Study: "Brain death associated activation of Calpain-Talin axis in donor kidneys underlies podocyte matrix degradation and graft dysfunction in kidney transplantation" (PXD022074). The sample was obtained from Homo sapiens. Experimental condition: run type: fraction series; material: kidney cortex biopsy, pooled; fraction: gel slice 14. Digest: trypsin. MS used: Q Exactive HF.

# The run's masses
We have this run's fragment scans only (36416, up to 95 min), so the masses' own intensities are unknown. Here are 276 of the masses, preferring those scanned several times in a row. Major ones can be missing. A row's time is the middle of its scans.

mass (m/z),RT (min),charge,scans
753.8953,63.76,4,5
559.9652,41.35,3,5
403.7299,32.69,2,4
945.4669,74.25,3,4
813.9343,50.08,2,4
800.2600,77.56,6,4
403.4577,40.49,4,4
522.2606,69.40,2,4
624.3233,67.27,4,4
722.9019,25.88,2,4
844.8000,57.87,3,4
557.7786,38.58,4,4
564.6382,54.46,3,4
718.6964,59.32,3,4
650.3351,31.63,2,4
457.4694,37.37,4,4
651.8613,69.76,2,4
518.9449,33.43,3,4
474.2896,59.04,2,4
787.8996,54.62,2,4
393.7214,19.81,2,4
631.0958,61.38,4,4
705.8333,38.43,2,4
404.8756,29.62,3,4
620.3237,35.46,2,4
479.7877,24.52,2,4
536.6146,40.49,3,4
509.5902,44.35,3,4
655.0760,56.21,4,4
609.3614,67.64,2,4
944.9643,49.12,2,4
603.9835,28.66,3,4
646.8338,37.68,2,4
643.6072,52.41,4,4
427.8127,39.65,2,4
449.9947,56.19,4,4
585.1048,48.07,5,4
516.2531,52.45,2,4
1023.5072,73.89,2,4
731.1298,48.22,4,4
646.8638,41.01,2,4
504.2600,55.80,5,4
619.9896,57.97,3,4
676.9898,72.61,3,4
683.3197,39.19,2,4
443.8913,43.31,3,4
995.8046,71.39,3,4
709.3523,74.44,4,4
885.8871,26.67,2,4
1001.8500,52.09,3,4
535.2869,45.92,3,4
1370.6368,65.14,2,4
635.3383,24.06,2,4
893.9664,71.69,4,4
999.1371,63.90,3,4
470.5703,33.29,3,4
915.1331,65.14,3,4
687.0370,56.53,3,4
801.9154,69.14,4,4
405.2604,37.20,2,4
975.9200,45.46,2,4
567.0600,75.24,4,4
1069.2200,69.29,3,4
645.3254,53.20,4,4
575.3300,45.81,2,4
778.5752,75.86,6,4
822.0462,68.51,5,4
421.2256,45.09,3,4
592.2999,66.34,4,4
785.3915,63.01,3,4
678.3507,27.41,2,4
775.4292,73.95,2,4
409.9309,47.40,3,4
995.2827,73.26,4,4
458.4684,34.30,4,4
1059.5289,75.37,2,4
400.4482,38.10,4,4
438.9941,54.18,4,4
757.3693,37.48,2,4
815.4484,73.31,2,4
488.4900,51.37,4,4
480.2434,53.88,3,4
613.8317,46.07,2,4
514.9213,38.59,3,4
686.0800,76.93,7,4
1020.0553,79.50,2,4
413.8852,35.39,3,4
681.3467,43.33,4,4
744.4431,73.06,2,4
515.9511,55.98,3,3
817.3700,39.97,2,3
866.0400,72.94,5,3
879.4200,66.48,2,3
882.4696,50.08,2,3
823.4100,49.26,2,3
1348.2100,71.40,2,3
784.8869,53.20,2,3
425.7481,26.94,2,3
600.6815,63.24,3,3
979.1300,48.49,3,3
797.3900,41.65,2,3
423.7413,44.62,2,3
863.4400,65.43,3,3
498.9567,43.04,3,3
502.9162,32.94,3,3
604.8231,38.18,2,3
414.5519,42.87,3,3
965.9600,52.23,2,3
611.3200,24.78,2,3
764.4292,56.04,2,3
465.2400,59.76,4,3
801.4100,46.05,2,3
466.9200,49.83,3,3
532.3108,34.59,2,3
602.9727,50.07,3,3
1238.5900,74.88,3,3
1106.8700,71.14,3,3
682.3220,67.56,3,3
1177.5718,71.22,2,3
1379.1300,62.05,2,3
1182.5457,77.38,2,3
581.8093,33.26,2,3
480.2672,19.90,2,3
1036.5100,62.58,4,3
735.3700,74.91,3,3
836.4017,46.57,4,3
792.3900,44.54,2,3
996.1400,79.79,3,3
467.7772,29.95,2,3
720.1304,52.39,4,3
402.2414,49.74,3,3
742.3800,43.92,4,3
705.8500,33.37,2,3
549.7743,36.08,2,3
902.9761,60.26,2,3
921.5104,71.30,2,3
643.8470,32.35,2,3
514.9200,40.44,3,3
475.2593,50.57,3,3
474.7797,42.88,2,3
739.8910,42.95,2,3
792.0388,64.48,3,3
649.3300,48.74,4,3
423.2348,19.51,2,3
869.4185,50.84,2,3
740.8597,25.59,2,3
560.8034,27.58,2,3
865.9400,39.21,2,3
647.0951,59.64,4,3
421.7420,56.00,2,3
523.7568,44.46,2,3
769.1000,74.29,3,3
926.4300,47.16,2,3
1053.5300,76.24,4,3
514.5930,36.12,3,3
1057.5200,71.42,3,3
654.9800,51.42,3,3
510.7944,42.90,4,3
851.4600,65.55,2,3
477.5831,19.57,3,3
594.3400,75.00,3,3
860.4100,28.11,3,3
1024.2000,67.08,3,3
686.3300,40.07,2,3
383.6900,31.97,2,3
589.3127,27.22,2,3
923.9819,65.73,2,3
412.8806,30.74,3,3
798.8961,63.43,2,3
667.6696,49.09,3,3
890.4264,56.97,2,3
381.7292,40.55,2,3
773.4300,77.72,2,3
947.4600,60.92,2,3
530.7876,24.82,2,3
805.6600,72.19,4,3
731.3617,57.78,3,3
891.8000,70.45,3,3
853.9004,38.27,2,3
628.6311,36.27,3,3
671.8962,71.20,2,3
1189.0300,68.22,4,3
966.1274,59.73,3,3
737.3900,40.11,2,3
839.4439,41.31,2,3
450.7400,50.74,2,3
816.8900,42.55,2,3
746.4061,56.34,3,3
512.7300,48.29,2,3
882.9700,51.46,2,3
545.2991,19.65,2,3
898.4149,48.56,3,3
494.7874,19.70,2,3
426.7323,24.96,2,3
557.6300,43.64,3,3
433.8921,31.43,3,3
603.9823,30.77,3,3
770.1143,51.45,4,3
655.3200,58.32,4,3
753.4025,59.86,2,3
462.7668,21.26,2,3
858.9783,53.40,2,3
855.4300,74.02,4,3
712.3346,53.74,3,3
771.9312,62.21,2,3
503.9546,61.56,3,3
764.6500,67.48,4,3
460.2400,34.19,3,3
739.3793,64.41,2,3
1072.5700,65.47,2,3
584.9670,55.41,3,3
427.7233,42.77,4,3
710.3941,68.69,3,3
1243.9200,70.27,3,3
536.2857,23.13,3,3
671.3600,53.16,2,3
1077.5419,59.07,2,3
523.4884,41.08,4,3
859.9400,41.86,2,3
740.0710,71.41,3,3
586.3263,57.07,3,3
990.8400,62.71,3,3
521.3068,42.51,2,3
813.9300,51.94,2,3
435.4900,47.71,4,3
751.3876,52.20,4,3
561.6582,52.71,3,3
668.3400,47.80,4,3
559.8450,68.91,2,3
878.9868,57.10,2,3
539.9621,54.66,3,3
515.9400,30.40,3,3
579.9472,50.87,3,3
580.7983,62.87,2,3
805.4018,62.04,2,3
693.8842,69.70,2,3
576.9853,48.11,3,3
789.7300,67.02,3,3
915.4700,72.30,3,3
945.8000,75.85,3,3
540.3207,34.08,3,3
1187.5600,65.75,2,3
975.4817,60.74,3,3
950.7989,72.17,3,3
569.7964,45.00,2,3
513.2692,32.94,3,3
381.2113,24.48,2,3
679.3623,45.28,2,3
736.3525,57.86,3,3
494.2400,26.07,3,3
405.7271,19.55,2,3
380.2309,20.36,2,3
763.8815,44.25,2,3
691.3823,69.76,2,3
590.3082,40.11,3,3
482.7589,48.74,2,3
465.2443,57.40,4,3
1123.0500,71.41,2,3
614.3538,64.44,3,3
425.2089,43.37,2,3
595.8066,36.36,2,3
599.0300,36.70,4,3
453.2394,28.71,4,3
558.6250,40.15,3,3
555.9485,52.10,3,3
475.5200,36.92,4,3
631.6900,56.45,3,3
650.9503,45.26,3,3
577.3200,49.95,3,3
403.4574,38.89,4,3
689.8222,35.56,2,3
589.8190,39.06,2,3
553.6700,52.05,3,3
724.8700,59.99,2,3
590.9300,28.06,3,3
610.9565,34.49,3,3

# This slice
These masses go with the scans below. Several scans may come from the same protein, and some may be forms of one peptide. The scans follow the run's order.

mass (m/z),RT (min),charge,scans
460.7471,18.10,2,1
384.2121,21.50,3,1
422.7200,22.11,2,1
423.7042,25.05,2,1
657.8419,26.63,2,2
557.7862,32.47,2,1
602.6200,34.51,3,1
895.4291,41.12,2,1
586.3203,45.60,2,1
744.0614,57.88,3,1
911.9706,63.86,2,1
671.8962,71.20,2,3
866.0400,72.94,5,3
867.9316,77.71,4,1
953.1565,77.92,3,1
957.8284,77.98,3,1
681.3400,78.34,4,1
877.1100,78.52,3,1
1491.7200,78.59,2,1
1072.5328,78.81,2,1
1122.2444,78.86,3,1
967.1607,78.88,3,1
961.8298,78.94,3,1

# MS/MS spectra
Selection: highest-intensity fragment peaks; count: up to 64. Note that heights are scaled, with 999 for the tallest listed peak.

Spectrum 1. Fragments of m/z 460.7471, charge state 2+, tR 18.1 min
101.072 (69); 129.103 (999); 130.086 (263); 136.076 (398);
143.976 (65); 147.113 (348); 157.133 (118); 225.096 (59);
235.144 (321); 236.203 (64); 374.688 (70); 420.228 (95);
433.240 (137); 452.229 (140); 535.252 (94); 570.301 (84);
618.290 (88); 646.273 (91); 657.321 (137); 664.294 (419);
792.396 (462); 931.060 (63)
Putative peptide: KKEDC(+57.02)LK (99%)
Fragment annotation: 129.10: y1-H2O, 792.40: y6, 664.29: y5, 147.11: y1, 130.09: y1-NH3, 452.23: precursor-NH3++, 420.23: y3, 535.25: y4

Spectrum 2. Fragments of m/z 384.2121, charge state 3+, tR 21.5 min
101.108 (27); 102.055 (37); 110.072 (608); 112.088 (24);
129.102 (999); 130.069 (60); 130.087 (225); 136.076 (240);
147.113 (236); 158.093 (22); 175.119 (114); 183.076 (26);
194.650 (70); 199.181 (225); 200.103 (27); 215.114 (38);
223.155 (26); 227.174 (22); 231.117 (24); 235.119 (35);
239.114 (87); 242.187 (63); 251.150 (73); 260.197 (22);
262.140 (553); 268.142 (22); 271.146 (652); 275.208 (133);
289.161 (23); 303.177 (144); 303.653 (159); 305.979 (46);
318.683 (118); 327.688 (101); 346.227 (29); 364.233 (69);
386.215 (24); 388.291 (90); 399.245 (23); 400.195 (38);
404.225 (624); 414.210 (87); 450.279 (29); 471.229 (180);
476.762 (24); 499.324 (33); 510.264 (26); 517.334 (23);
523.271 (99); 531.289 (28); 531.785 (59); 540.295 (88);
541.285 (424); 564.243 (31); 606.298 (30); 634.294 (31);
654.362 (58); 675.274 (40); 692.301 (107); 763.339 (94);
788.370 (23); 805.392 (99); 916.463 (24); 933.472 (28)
Putative peptide: AQRDYELKK (99%)
Fragment annotation: 129.10: y1-H2O, 136.08: imm(Y), 147.11: y1, 130.09: y1-NH3, 471.23: b4, 275.21: y2, 763.34: b6, 388.29: y3, 540.30: y8++, 194.65: y3++, 531.79: y8-NH3++, 400.20: int QRD, 102.06: imm(E), 499.32: y4-H2O, 564.24: int RDYE, 634.29: b5, 606.30: a5, 531.29: y8-H2O++, 200.10: b2, 101.11: imm(K), 183.08: b2-NH3, 112.09: imm(R-NH3), 517.33: y4
Probable co-eluting peptide: LLHTAGR (2+, m/z 384.23): 175.12: y1, 227.17: b2, 303.18: y3, 364.23: b3, 404.23: y4, 541.29: y5

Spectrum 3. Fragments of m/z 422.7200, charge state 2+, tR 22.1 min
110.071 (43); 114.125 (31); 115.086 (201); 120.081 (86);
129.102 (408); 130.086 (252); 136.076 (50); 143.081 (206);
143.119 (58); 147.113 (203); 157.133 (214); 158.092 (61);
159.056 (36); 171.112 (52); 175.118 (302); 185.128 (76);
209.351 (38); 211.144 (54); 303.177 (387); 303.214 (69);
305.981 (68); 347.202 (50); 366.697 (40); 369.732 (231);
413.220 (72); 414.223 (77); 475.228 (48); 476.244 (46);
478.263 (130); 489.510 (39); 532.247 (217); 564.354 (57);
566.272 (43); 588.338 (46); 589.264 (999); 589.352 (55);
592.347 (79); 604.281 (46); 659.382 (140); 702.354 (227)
Putative peptide: AALGGGDGAR (90%)
Fragment annotation: 589.26: y7, 303.18: y3, 175.12: y1, 702.35: y8, 532.25: y6, 157.13: int AL-CO, 143.08: b2, 115.09: a2, 185.13: int AL, 158.09: y1-NH3, 143.12: int LG-CO, 171.11: int LG, 475.23: y5

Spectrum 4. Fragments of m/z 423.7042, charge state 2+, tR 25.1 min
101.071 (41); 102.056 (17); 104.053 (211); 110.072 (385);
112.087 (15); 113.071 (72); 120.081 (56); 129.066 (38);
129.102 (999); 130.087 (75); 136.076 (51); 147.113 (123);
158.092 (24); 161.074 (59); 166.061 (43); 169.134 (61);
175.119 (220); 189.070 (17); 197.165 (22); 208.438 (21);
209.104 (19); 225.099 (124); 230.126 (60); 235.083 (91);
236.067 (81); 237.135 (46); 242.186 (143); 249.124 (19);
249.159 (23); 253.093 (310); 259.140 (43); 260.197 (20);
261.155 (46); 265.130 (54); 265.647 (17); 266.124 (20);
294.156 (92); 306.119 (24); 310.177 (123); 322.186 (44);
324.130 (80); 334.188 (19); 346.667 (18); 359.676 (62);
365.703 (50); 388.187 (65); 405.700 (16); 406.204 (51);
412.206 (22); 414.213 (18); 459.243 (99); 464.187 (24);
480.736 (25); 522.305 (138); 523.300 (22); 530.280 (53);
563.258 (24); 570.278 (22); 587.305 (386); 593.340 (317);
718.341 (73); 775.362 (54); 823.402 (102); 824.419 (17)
Putative peptide: AGMGAHFR (99%)
Fragment annotation: 587.31: y5, 110.07: imm(H), 175.12: y1, 104.05: imm(M), 459.24: y3, 294.16: y5++, 718.34: y6, 388.19: y7++, 359.68: y6++, 120.08: imm(F), 775.36: y7, 530.28: y4, 322.19: y2, 101.07: a2, 129.07: b2, 158.09: y1-NH3, 570.28: y5-NH3, 266.12: int GAH, 265.65: y4++, 112.09: imm(R-NH3)

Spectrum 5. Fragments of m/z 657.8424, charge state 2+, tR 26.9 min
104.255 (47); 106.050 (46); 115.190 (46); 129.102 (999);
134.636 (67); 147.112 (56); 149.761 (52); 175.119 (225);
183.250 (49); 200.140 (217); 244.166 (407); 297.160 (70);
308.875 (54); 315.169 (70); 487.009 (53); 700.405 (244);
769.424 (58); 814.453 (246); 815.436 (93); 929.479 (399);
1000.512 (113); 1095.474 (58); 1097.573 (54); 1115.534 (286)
Putative peptide: AKDANN(+0.98)GNLQLR (70%); or AKDAN(+0.98)NGNLQLR (30%)
Fragment annotation, assuming the first: 929.48: y8, 1115.53: y10, 700.41: y6, 175.12: y1, 200.14: b2, 1000.51: y9, 815.44: y7, 315.17: b3, 297.16: b3-H2O

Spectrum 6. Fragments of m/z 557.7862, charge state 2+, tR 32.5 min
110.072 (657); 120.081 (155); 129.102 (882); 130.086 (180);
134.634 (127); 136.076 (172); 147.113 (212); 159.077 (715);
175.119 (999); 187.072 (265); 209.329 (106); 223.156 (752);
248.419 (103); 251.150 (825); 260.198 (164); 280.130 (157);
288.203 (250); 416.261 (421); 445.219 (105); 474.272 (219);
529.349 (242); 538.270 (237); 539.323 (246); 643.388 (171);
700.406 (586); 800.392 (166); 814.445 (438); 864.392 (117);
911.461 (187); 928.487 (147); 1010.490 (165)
Putative peptide: DANNGNLQLR (99%)
Fragment annotation: 175.12: y1, 159.08: a2, 700.41: y6, 814.45: y7, 416.26: y3, 187.07: b2, 288.20: y2, 529.35: y4, 911.46: y8-NH3, 643.39: y5, 928.49: y8

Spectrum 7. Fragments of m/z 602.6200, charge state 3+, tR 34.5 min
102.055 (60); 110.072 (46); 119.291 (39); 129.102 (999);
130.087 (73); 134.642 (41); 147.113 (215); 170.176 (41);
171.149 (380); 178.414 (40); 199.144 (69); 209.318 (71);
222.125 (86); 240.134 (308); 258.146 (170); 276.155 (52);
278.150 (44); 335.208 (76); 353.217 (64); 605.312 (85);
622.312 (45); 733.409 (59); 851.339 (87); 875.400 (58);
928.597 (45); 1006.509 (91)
Putative peptide: (-17.03)-QKLEEDAEM(+15.99)KSLEEK (90%)
Fragment annotation: 129.10: y1-H2O, 240.13: b2, 147.11: y1, 258.15: y2-H2O, 222.13: b2-H2O, 605.31: y5, 335.21: b3-H2O, 130.09: y1-NH3, 353.22: b3, 102.06: imm(E), 733.41: y6, 276.16: y2

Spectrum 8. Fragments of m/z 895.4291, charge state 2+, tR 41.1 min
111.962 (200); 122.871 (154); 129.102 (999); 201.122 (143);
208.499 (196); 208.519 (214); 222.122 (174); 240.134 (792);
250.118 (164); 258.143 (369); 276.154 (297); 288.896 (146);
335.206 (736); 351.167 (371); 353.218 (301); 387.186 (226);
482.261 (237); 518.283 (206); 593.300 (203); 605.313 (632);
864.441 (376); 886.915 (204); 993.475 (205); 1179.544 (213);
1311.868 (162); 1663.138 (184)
Compared with scan 7, the neutral mass is about 15.99 Da lighter. The peaks in common include that scan's b2, b3, y2 and y5.
Putative peptide: (-17.03)-QKLEEDAEMKSLEEK (99%)
Fragment annotation: 129.10: y1-H2O, 240.13: b2, 335.21: b3-H2O, 605.31: y5, 864.44: y7, 258.14: y2-H2O, 353.22: b3, 276.15: y2, 482.26: b4, 387.19: y3-H2O, 1179.54: y10, 518.28: y4, 886.92: precursor-NH3++, 222.12: b2-H2O, 201.12: int SL

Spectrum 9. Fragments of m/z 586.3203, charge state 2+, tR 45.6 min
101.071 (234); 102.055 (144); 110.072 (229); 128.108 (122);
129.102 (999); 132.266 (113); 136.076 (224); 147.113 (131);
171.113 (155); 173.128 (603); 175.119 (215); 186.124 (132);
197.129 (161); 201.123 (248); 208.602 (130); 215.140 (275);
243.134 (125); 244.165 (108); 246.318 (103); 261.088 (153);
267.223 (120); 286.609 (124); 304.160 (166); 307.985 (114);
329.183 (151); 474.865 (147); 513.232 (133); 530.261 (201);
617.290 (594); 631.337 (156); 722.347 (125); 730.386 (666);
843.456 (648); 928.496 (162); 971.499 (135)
Putative peptide: SLQLLSPEER (99%)
Fragment annotation: 730.39: y6, 843.46: y7, 173.13: a2, 617.29: y5, 201.12: b2, 101.07: imm(Q), 175.12: y1, 530.26: y4, 304.16: y2, 329.18: b3, 102.06: imm(E), 971.50: y8, 513.23: y4-NH3

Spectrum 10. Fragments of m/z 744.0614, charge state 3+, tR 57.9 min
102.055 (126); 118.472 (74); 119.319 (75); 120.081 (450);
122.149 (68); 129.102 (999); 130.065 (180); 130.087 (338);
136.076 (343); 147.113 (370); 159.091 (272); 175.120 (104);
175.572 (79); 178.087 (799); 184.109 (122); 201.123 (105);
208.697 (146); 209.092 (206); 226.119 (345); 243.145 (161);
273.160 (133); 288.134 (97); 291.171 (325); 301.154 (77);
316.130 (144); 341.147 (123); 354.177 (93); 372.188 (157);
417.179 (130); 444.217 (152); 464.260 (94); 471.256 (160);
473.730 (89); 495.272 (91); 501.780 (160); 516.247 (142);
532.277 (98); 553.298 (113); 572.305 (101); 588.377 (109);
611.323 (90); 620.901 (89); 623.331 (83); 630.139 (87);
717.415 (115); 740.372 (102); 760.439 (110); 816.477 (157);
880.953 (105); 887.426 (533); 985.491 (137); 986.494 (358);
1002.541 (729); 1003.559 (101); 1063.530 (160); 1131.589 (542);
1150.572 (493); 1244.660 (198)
Putative peptide: NKEVTWEVLEGEVEKEALK (99%)
Fragment annotation: 129.10: y1-H2O, 178.09: b3-NH3++, 1002.54: y9, 1131.59: y10, 887.43: b7, 147.11: y1, 986.49: b8, 226.12: b2-NH3, 130.09: y1-NH3, 159.09: imm(W), 1244.66: y11, 243.15: b2, 471.26: b4, 501.78: y9++, 372.19: b3, 816.48: y7, 444.22: b7++, 316.13: int WE, 516.25: int EVTW, 417.18: int TWE, 102.06: imm(E), 717.42: y6, 588.38: y5, 201.12: int VT, 740.37: b6-H2O, 572.31: b5, 288.13: int TW, 464.26: y8-H2O++, 354.18: b3-H2O

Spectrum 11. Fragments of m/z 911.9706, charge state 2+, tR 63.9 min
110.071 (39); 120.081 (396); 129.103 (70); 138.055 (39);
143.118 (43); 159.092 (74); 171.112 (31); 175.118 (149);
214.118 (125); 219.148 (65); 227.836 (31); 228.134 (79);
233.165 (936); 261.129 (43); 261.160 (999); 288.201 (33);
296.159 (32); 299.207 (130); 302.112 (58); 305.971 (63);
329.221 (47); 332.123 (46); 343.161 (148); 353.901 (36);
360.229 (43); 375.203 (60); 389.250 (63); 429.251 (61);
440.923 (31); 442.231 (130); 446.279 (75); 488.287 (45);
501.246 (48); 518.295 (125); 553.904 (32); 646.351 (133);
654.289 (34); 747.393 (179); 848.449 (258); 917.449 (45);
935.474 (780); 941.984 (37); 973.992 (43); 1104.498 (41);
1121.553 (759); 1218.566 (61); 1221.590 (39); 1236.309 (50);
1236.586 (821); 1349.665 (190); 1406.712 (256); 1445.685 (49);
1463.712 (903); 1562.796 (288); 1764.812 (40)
Putative peptide: LFVGGLDWSTTQETLR (99%)
Fragment annotation: 261.16: b2, 233.17: a2, 1463.71: y13, 1236.59: y10, 935.47: y8, 1121.55: y9, 120.08: imm(F), 1562.80: y14, 848.45: y7, 1406.71: y12, 1349.67: y11, 747.39: y6, 175.12: y1, 343.16: int GGLD, 646.35: y5, 214.12: int VGG, 518.30: y4, 228.13: int GGL, 159.09: imm(W), 389.25: y3, 1218.57: y10-H2O, 302.11: int DW, 1445.69: y13-H2O, 360.23: b3, 143.12: int GL-CO, 288.20: y2, 171.11: int GL

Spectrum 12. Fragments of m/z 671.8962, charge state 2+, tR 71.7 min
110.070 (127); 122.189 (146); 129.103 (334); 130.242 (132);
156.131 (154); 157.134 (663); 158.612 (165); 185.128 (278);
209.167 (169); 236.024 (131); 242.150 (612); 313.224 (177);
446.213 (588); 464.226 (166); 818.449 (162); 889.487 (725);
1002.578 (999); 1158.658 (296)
Putative peptide: ALGVLAQLIW(+15.99)SR (70%); or something else (30%)
Fragment annotation: 1002.58: y8, 889.49: y7, 157.13: a2, 242.15: b3, 446.21: y3-H2O, 1158.66: y10, 185.13: b2, 464.23: y3, 818.45: y6

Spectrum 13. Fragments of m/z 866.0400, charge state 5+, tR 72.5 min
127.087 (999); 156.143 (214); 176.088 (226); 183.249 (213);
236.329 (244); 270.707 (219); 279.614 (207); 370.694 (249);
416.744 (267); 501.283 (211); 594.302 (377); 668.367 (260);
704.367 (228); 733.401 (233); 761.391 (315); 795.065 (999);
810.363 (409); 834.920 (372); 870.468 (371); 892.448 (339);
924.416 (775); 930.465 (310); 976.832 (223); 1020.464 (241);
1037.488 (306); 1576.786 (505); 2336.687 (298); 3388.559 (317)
Putative peptide: RAALPSHVVTM(+15.99)LDNFPTNLHPMSQLSAAVTALNSESNFAR via the M+2 peak (50%); or RAALPSHVVTM(+15.99)LDNFPTN(+0.98)LHPMSQLSAAVTALNSESNFAR via the M+1 peak (10%); or something else (40%)
Fragment annotation, assuming the first: 924.42: y8, 810.36: y7, 594.30: y5, 834.92: b15++, 761.39: b14++, 1037.49: y9, 416.74: b8++, 1020.46: y9-NH3, 733.40: b7, 704.37: b13++

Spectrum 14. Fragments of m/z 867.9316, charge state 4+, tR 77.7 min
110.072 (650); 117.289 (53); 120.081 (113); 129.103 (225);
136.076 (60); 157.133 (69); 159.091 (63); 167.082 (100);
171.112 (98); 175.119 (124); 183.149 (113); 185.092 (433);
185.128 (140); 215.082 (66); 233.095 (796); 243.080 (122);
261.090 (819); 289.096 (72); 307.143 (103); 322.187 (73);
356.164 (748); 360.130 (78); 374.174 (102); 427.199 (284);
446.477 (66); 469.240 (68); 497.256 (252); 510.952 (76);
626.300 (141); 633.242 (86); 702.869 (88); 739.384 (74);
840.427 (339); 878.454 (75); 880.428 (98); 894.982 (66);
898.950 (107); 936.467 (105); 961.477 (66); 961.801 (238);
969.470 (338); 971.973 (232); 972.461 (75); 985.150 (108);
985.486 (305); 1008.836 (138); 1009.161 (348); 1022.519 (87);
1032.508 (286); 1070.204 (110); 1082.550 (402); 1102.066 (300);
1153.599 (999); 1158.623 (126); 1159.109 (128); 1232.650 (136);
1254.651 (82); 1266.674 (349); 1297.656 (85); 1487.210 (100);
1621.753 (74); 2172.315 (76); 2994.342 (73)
Putative peptide: EMLAAAC(+57.02)QMFLGKTEAEIAHIALETLEGHQR (99%)
Fragment annotation: 1153.60: y10, 261.09: b2, 233.10: a2, 356.16: b3-H2O, 110.07: imm(H), 1082.55: y9, 1266.67: y11, 840.43: y7, 969.47: y8, 985.49: y26+++ 13C, 1102.07: y20++, 1032.51: y28+++, 427.20: b4-H2O, 497.26: y4, 626.30: y5, 185.13: int LA, 1008.84: y27+++, 1158.62: y21++, 175.12: y1, 243.08: b2-H2O, 120.08: imm(F), 1070.20: y29+++, 985.15: y26+++, 374.17: b3, 171.11: int LG, 1297.66: y23++, 360.13: int AC(+57.02)Q, 739.38: y6, 322.19: int IAH, 289.10: int C(+57.02)Q, 157.13: int LA-CO, 961.48: y25+++

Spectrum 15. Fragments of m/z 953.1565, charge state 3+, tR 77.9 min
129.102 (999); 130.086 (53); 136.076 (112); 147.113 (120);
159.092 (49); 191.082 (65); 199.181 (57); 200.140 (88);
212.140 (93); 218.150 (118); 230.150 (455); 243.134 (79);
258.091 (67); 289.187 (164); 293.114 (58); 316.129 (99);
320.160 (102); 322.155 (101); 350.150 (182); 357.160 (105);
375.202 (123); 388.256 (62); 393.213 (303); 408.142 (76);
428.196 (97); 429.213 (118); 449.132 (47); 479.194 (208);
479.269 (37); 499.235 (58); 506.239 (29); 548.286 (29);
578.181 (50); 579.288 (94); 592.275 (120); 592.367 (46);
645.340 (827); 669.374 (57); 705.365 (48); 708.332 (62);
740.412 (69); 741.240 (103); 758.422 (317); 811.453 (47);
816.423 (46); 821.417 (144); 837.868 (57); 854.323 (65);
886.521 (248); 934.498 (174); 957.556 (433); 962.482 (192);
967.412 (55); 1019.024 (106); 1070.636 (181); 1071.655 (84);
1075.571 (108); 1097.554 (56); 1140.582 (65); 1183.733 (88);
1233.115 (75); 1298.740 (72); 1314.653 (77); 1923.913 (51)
Putative peptide: TKYWELIYEDSMDLIAKLPC(+57.02)VAAK (99%)
Fragment annotation: 129.10: y1-H2O, 645.34: y6, 230.15: b2, 957.56: y9, 758.42: y7, 393.21: b3, 886.52: y8, 479.19: int YWE, 962.48: y17++, 350.15: int YW, 1070.64: y10, 934.50: b7, 289.19: y3, 821.42: b6, 375.20: b3-H2O, 147.11: y1, 592.28: int YWEL, 218.15: y2, 429.21: int WEL, 136.08: imm(Y), 1075.57: y19++, 1019.02: y18++, 357.16: int PC(+57.02)V, 322.16: int YW-CO, 316.13: int WE, 428.20: int PC(+57.02)VA, 579.29: b4, 212.14: b2-H2O, 200.14: y2-H2O, 1183.73: y11, 243.13: int EL, 1314.65: y22++, 408.14: int YED, 1233.12: y21++, 1298.74: y12, 258.09: int PC(+57.02), 708.33: b5, 388.26: y4, 499.24: int PC(+57.02)VAA, 293.11: int YE, 837.87: b13++, 1097.55: b8, 130.09: y1-NH3, 159.09: imm(W), 449.13: int DSMD, 816.42: y15++, 592.37: y11++, 548.29: y5

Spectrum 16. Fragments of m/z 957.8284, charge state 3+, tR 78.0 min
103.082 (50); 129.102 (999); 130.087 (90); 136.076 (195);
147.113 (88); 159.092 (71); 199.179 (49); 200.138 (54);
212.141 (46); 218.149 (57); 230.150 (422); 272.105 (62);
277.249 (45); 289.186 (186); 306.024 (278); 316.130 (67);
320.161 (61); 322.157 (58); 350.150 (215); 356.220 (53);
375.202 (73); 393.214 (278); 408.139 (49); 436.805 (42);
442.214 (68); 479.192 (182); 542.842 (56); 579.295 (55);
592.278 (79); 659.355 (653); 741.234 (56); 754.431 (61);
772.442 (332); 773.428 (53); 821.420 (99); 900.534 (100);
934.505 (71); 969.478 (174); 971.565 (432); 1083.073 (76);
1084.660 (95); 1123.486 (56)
Against scan 15, this peptide measures about 14.02 Da heavier. The peaks in common include that scan's b2, b3, b4, b6, b7, y1, y2 and y3. Shifted by that mass: that scan's y6 to 659.36, y7 to 772.44, y8 to 900.53, y9 to 971.57, y10 to 1084.66.
Putative peptide: TKYWELIYEDSMDLIAKLPC(+71.04)VAAK (70%); or something else (30%)
Fragment annotation: 129.10: y1-H2O, 659.36: y6, 971.57: y9, 230.15: b2, 772.44: y7, 393.21: b3, 350.15: int YW, 136.08: imm(Y), 289.19: y3, 479.19: int YWE, 969.48: y17++, 900.53: y8, 821.42: b6, 1084.66: y10, 130.09: y1-NH3, 147.11: y1, 592.28: int YWEL, 375.20: b3-H2O, 159.09: imm(W), 934.51: b7, 442.21: int PC(+71.04)VA, 316.13: int WE, 272.11: int PC(+71.04), 322.16: int YW-CO, 218.15: y2, 579.30: b4, 200.14: y2-H2O, 356.22: int ELI, 408.14: int YED, 212.14: b2-H2O

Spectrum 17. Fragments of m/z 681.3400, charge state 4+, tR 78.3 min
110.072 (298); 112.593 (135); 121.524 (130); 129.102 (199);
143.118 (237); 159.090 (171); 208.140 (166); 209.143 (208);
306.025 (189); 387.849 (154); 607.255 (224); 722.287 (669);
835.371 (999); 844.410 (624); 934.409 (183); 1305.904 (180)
Putative peptide: GKMDMEEIIQRIENVVLDANC(+57.02)SR via the M+2 peak (60%); or something else (40%)
Fragment annotation: 835.37: y7, 722.29: y6, 844.41: b14++, 607.26: y5

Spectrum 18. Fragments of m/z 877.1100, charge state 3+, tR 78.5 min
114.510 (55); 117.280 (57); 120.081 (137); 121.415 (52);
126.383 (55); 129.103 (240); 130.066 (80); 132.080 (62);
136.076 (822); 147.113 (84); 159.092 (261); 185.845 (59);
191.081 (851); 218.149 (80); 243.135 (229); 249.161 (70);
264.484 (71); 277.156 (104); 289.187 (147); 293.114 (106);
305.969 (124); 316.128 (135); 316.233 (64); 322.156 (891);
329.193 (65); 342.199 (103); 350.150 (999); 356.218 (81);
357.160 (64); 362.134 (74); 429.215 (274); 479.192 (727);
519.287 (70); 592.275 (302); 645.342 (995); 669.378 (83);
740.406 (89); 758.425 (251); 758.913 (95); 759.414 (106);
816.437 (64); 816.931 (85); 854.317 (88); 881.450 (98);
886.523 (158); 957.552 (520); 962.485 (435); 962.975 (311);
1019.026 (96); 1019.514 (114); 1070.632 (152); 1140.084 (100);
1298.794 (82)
Putative peptide: YWELIYEDSMDLIAKLPC(+57.02)VAAK via the M+1 peak (99%)
Fragment annotation: 350.15: b2, 645.34: y6, 322.16: a2, 136.08: imm(Y), 479.19: b3, 957.55: y9, 962.49: y17++, 592.28: b4, 429.22: int WEL, 159.09: imm(W), 758.43: y7, 129.10: y1-H2O, 243.14: int EL, 886.52: y8, 1070.63: y10, 289.19: y3, 316.13: int WE, 293.11: int YE, 759.41: y14++ 13C, 277.16: int IY, 1140.08: y20++, 1019.03: y18++, 758.91: y14++, 816.93: y15++ 13C, 147.11: y1, 356.22: int ELI, 218.15: y2, 249.16: int IY-CO, 357.16: int PC(+57.02)V, 816.44: y15++

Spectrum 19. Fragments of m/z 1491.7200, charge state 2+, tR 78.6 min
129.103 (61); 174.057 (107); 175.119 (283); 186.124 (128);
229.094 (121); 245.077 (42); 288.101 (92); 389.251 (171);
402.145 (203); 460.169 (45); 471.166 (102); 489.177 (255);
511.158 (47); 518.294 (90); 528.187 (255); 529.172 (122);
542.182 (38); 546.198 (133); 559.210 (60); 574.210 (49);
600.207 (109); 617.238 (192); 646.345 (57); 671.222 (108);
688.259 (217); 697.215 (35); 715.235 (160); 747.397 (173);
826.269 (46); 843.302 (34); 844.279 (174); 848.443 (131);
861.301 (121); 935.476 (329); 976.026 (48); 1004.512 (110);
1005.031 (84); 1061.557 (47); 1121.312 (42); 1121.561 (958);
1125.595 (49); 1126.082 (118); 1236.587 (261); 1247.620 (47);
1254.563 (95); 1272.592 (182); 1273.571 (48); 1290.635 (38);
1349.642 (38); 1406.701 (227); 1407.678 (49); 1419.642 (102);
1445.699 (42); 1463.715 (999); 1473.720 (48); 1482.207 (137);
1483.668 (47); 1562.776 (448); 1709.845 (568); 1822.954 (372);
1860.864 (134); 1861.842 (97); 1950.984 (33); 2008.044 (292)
Putative peptide: unassigned

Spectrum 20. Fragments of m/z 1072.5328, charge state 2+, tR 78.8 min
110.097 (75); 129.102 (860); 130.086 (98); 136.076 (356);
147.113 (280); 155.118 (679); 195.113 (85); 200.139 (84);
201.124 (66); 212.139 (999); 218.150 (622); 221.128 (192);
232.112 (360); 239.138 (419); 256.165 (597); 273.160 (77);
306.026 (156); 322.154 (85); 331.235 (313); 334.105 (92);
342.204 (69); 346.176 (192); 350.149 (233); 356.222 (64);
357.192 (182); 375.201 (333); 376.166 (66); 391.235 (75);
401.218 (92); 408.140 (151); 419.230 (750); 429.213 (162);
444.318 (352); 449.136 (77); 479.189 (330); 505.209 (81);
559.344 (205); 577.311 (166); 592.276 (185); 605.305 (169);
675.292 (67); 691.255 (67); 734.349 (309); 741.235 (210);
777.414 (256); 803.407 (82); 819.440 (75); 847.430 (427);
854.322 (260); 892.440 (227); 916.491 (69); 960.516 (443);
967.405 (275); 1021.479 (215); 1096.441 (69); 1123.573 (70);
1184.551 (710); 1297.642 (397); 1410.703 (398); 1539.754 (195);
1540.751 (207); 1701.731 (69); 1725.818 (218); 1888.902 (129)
Putative peptide: (+26.02)-TKYWELIYEDSMDLIAK (85%); or something else (15%)
Fragment annotation: 129.10: y1-H2O, 419.23: b3, 1184.55: y10, 218.15: y2, 256.17: b2, 960.52: b7, 847.43: b6, 239.14: b2-NH3, 1410.70: y12, 1297.64: y11, 136.08: imm(Y), 444.32: y4, 479.19: int YWE, 331.24: y3, 734.35: b5, 147.11: y1, 777.41: y7, 350.15: int YW, 892.44: y8, 1725.82: y14, 1021.48: y9, 1540.75: y13 13C, 559.34: y5, 1539.75: y13, 592.28: int YWEL, 605.31: b4, 577.31: a4, 429.21: int WEL, 408.14: int YED, 1888.90: y15, 130.09: y1-NH3, 334.11: int DSM, 401.22: b3-H2O, 322.15: int YW-CO, 200.14: y2-H2O, 819.44: a6, 391.24: a3, 1123.57: b8, 342.20: int DLI, 201.12: y2-NH3

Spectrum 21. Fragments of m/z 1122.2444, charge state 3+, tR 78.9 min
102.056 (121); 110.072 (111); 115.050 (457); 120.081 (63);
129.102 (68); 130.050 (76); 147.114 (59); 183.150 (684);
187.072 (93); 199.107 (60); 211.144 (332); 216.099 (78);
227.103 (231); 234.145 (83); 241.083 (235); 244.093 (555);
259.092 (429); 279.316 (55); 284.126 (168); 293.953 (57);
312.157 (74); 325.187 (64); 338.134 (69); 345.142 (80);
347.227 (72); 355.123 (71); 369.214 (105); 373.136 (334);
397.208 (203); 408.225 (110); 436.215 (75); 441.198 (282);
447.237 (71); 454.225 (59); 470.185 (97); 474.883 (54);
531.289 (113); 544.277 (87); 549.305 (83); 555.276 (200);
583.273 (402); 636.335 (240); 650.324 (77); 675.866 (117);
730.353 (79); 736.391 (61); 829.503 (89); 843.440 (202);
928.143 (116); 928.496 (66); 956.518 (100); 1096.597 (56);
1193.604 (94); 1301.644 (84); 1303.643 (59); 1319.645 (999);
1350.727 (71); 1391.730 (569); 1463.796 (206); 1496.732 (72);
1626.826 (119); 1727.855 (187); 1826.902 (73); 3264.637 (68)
Putative peptide: GGEEPLPEGLFWLLVTGHIPTEEQVSW(+15.99)LSK (90%)
Fragment annotation: 1319.65: y11, 183.15: int PL-CO, 1391.73: y24++, 244.09: b3, 115.05: b2, 259.09: int EE, 583.27: b6, 373.14: b4, 211.14: int PL, 636.34: y5, 241.08: int EE-H2O, 227.10: int EP, 397.21: int LPEG, 555.28: a6, 1727.86: y15, 284.13: int PEG, 102.06: imm(E), 1626.83: y14, 531.29: y4-H2O, 110.07: imm(H), 470.19: b5, 1193.60: y20++, 187.07: int GE, 544.28: int PEGLF, 1301.64: y11-H2O, 549.31: y4, 234.15: y2, 345.14: a4, 730.35: int PEGLFW, 216.10: a3, 1826.90: y16, 347.23: y3, 355.12: b4-H2O, 447.24: int LFW, 129.10: y1-H2O, 120.08: imm(F), 199.11: int PT, 147.11: y1

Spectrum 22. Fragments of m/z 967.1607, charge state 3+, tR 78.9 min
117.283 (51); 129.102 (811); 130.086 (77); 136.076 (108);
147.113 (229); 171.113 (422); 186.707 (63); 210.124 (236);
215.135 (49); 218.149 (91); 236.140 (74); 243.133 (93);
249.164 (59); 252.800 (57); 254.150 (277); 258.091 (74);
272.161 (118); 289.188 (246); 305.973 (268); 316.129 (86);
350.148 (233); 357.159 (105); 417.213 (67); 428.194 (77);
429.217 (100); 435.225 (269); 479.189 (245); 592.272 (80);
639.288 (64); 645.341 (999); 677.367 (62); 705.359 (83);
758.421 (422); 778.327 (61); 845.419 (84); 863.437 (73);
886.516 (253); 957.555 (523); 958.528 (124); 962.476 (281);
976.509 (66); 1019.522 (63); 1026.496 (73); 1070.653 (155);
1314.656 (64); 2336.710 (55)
Relative to scan 15, the neutral mass is about 42.01 Da heavier. Shared peaks include scan 15's y3, y6, y7, y8, y9, y10, y17++ and y22++. Moved by the same mass: that scan's b2 to 272.16, b3 to 435.23, b6 to 863.44, b7 to 976.51.
Putative peptide: (+42.01)-TKYWELIYEDSMDLIAKLPC(+57.02)VAAK (85%); or something else (15%)
Fragment annotation: 645.34: y6, 129.10: y1-H2O, 957.56: y9, 171.11: int VA, 758.42: y7, 962.48: y17++, 254.15: b2-H2O, 435.23: b3, 886.52: y8, 289.19: y3, 479.19: int YWE, 350.15: int YW, 147.11: y1, 1070.65: y10, 272.16: b2, 136.08: imm(Y), 357.16: int PC(+57.02)V, 243.13: int EL, 218.15: y2, 316.13: int WE, 845.42: b6-H2O, 428.19: int PC(+57.02)VA, 130.09: y1-NH3, 258.09: int PC(+57.02), 863.44: b6, 417.21: b3-H2O, 976.51: b7, 1314.66: y22++

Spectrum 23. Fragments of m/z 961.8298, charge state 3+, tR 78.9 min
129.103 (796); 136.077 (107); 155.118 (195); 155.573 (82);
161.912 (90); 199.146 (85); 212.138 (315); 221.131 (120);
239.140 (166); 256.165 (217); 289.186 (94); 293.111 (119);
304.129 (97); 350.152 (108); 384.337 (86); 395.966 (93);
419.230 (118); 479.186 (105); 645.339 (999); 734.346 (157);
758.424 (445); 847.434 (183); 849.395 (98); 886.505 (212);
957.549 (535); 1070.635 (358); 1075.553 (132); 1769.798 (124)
Putative peptide: (+26.02)-TKYWELIYEDSMDLIAKLPC(+57.02)VAAK (35%); or something else (65%)
Fragment annotation: 645.34: y6, 129.10: y1-H2O, 957.55: y9, 758.42: y7, 1070.64: y10, 256.17: b2, 886.51: y8, 847.43: b6, 239.14: b2-NH3, 734.35: b5, 1075.55: y19++, 293.11: int YE, 419.23: b3, 136.08: imm(Y), 289.19: y3

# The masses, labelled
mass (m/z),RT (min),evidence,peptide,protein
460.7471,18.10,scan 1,KKEDC(+57.02)LK,FAM98B
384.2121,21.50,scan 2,AQRDYELKK,FLOT1
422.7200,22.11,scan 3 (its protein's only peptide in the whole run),AALGGGDGAR,TMEM119 (rests on one peptide)
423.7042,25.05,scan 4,AGMGAHFR,MRM3
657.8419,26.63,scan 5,AKDANN(+0.98)GNLQLR (site uncertain),SSB
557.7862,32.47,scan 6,DANNGNLQLR,SSB
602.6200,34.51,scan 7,(-17.03)-QKLEEDAEM(+15.99)KSLEEK,SSB
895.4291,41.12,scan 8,(-17.03)-QKLEEDAEMKSLEEK,SSB
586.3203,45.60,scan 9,SLQLLSPEER,MOCS3
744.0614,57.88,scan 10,NKEVTWEVLEGEVEKEALK,SSB
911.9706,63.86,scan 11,LFVGGLDWSTTQETLR,DAZAP1
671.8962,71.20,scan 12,ALGVLAQLIW(+15.99)SR (uncertain),"CS, if the peptide is right"
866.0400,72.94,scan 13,RAALPSHVVTM(+15.99)LDNFPTNLHPMSQLSAAVTALNSESNFAR via the M+2 peak (only a guess),"CS, if the peptide is right"
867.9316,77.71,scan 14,EMLAAAC(+57.02)QMFLGKTEAEIAHIALETLEGHQR,FLOT1
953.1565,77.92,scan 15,TKYWELIYEDSMDLIAKLPC(+57.02)VAAK,CS
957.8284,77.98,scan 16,TKYWELIYEDSMDLIAKLPC(+71.04)VAAK (uncertain),"CS, if the peptide is right"
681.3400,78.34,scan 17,GKMDMEEIIQRIENVVLDANC(+57.02)SR via the M+2 peak (uncertain),"PAIP1, if the peptide is right"
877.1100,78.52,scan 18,YWELIYEDSMDLIAKLPC(+57.02)VAAK via the M+1 peak,CS
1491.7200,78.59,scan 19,unknown,-
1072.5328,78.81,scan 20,(+26.02)-TKYWELIYEDSMDLIAK,CS
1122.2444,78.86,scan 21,GGEEPLPEGLFWLLVTGHIPTEEQVSW(+15.99)LSK,CS
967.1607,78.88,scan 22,(+42.01)-TKYWELIYEDSMDLIAKLPC(+57.02)VAAK,CS
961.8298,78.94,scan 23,(+26.02)-TKYWELIYEDSMDLIAKLPC(+57.02)VAAK (only a guess),"CS, if the peptide is right"

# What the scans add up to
- Scans 2 and 14: 2 peptides of Flotillin-1 (FLOT1, O75955). These scans cover residues 79-109 and 212-220 of its 427 residues.
- Scans 5, 6, 7, 8 and 10: 4 peptides of Lupus La protein (SSB, P05455). These scans cover residues 215-229 and 286-316 of its 408 residues.
- Scans 15, 18, 20, 21 and 22: 4 peptides of Citrate synthase, mitochondrial (CS, O75390). These scans cover residues 110-139 and 192-215 of its 466 residues. Scans 12, 13, 16 and 23 may belong here too.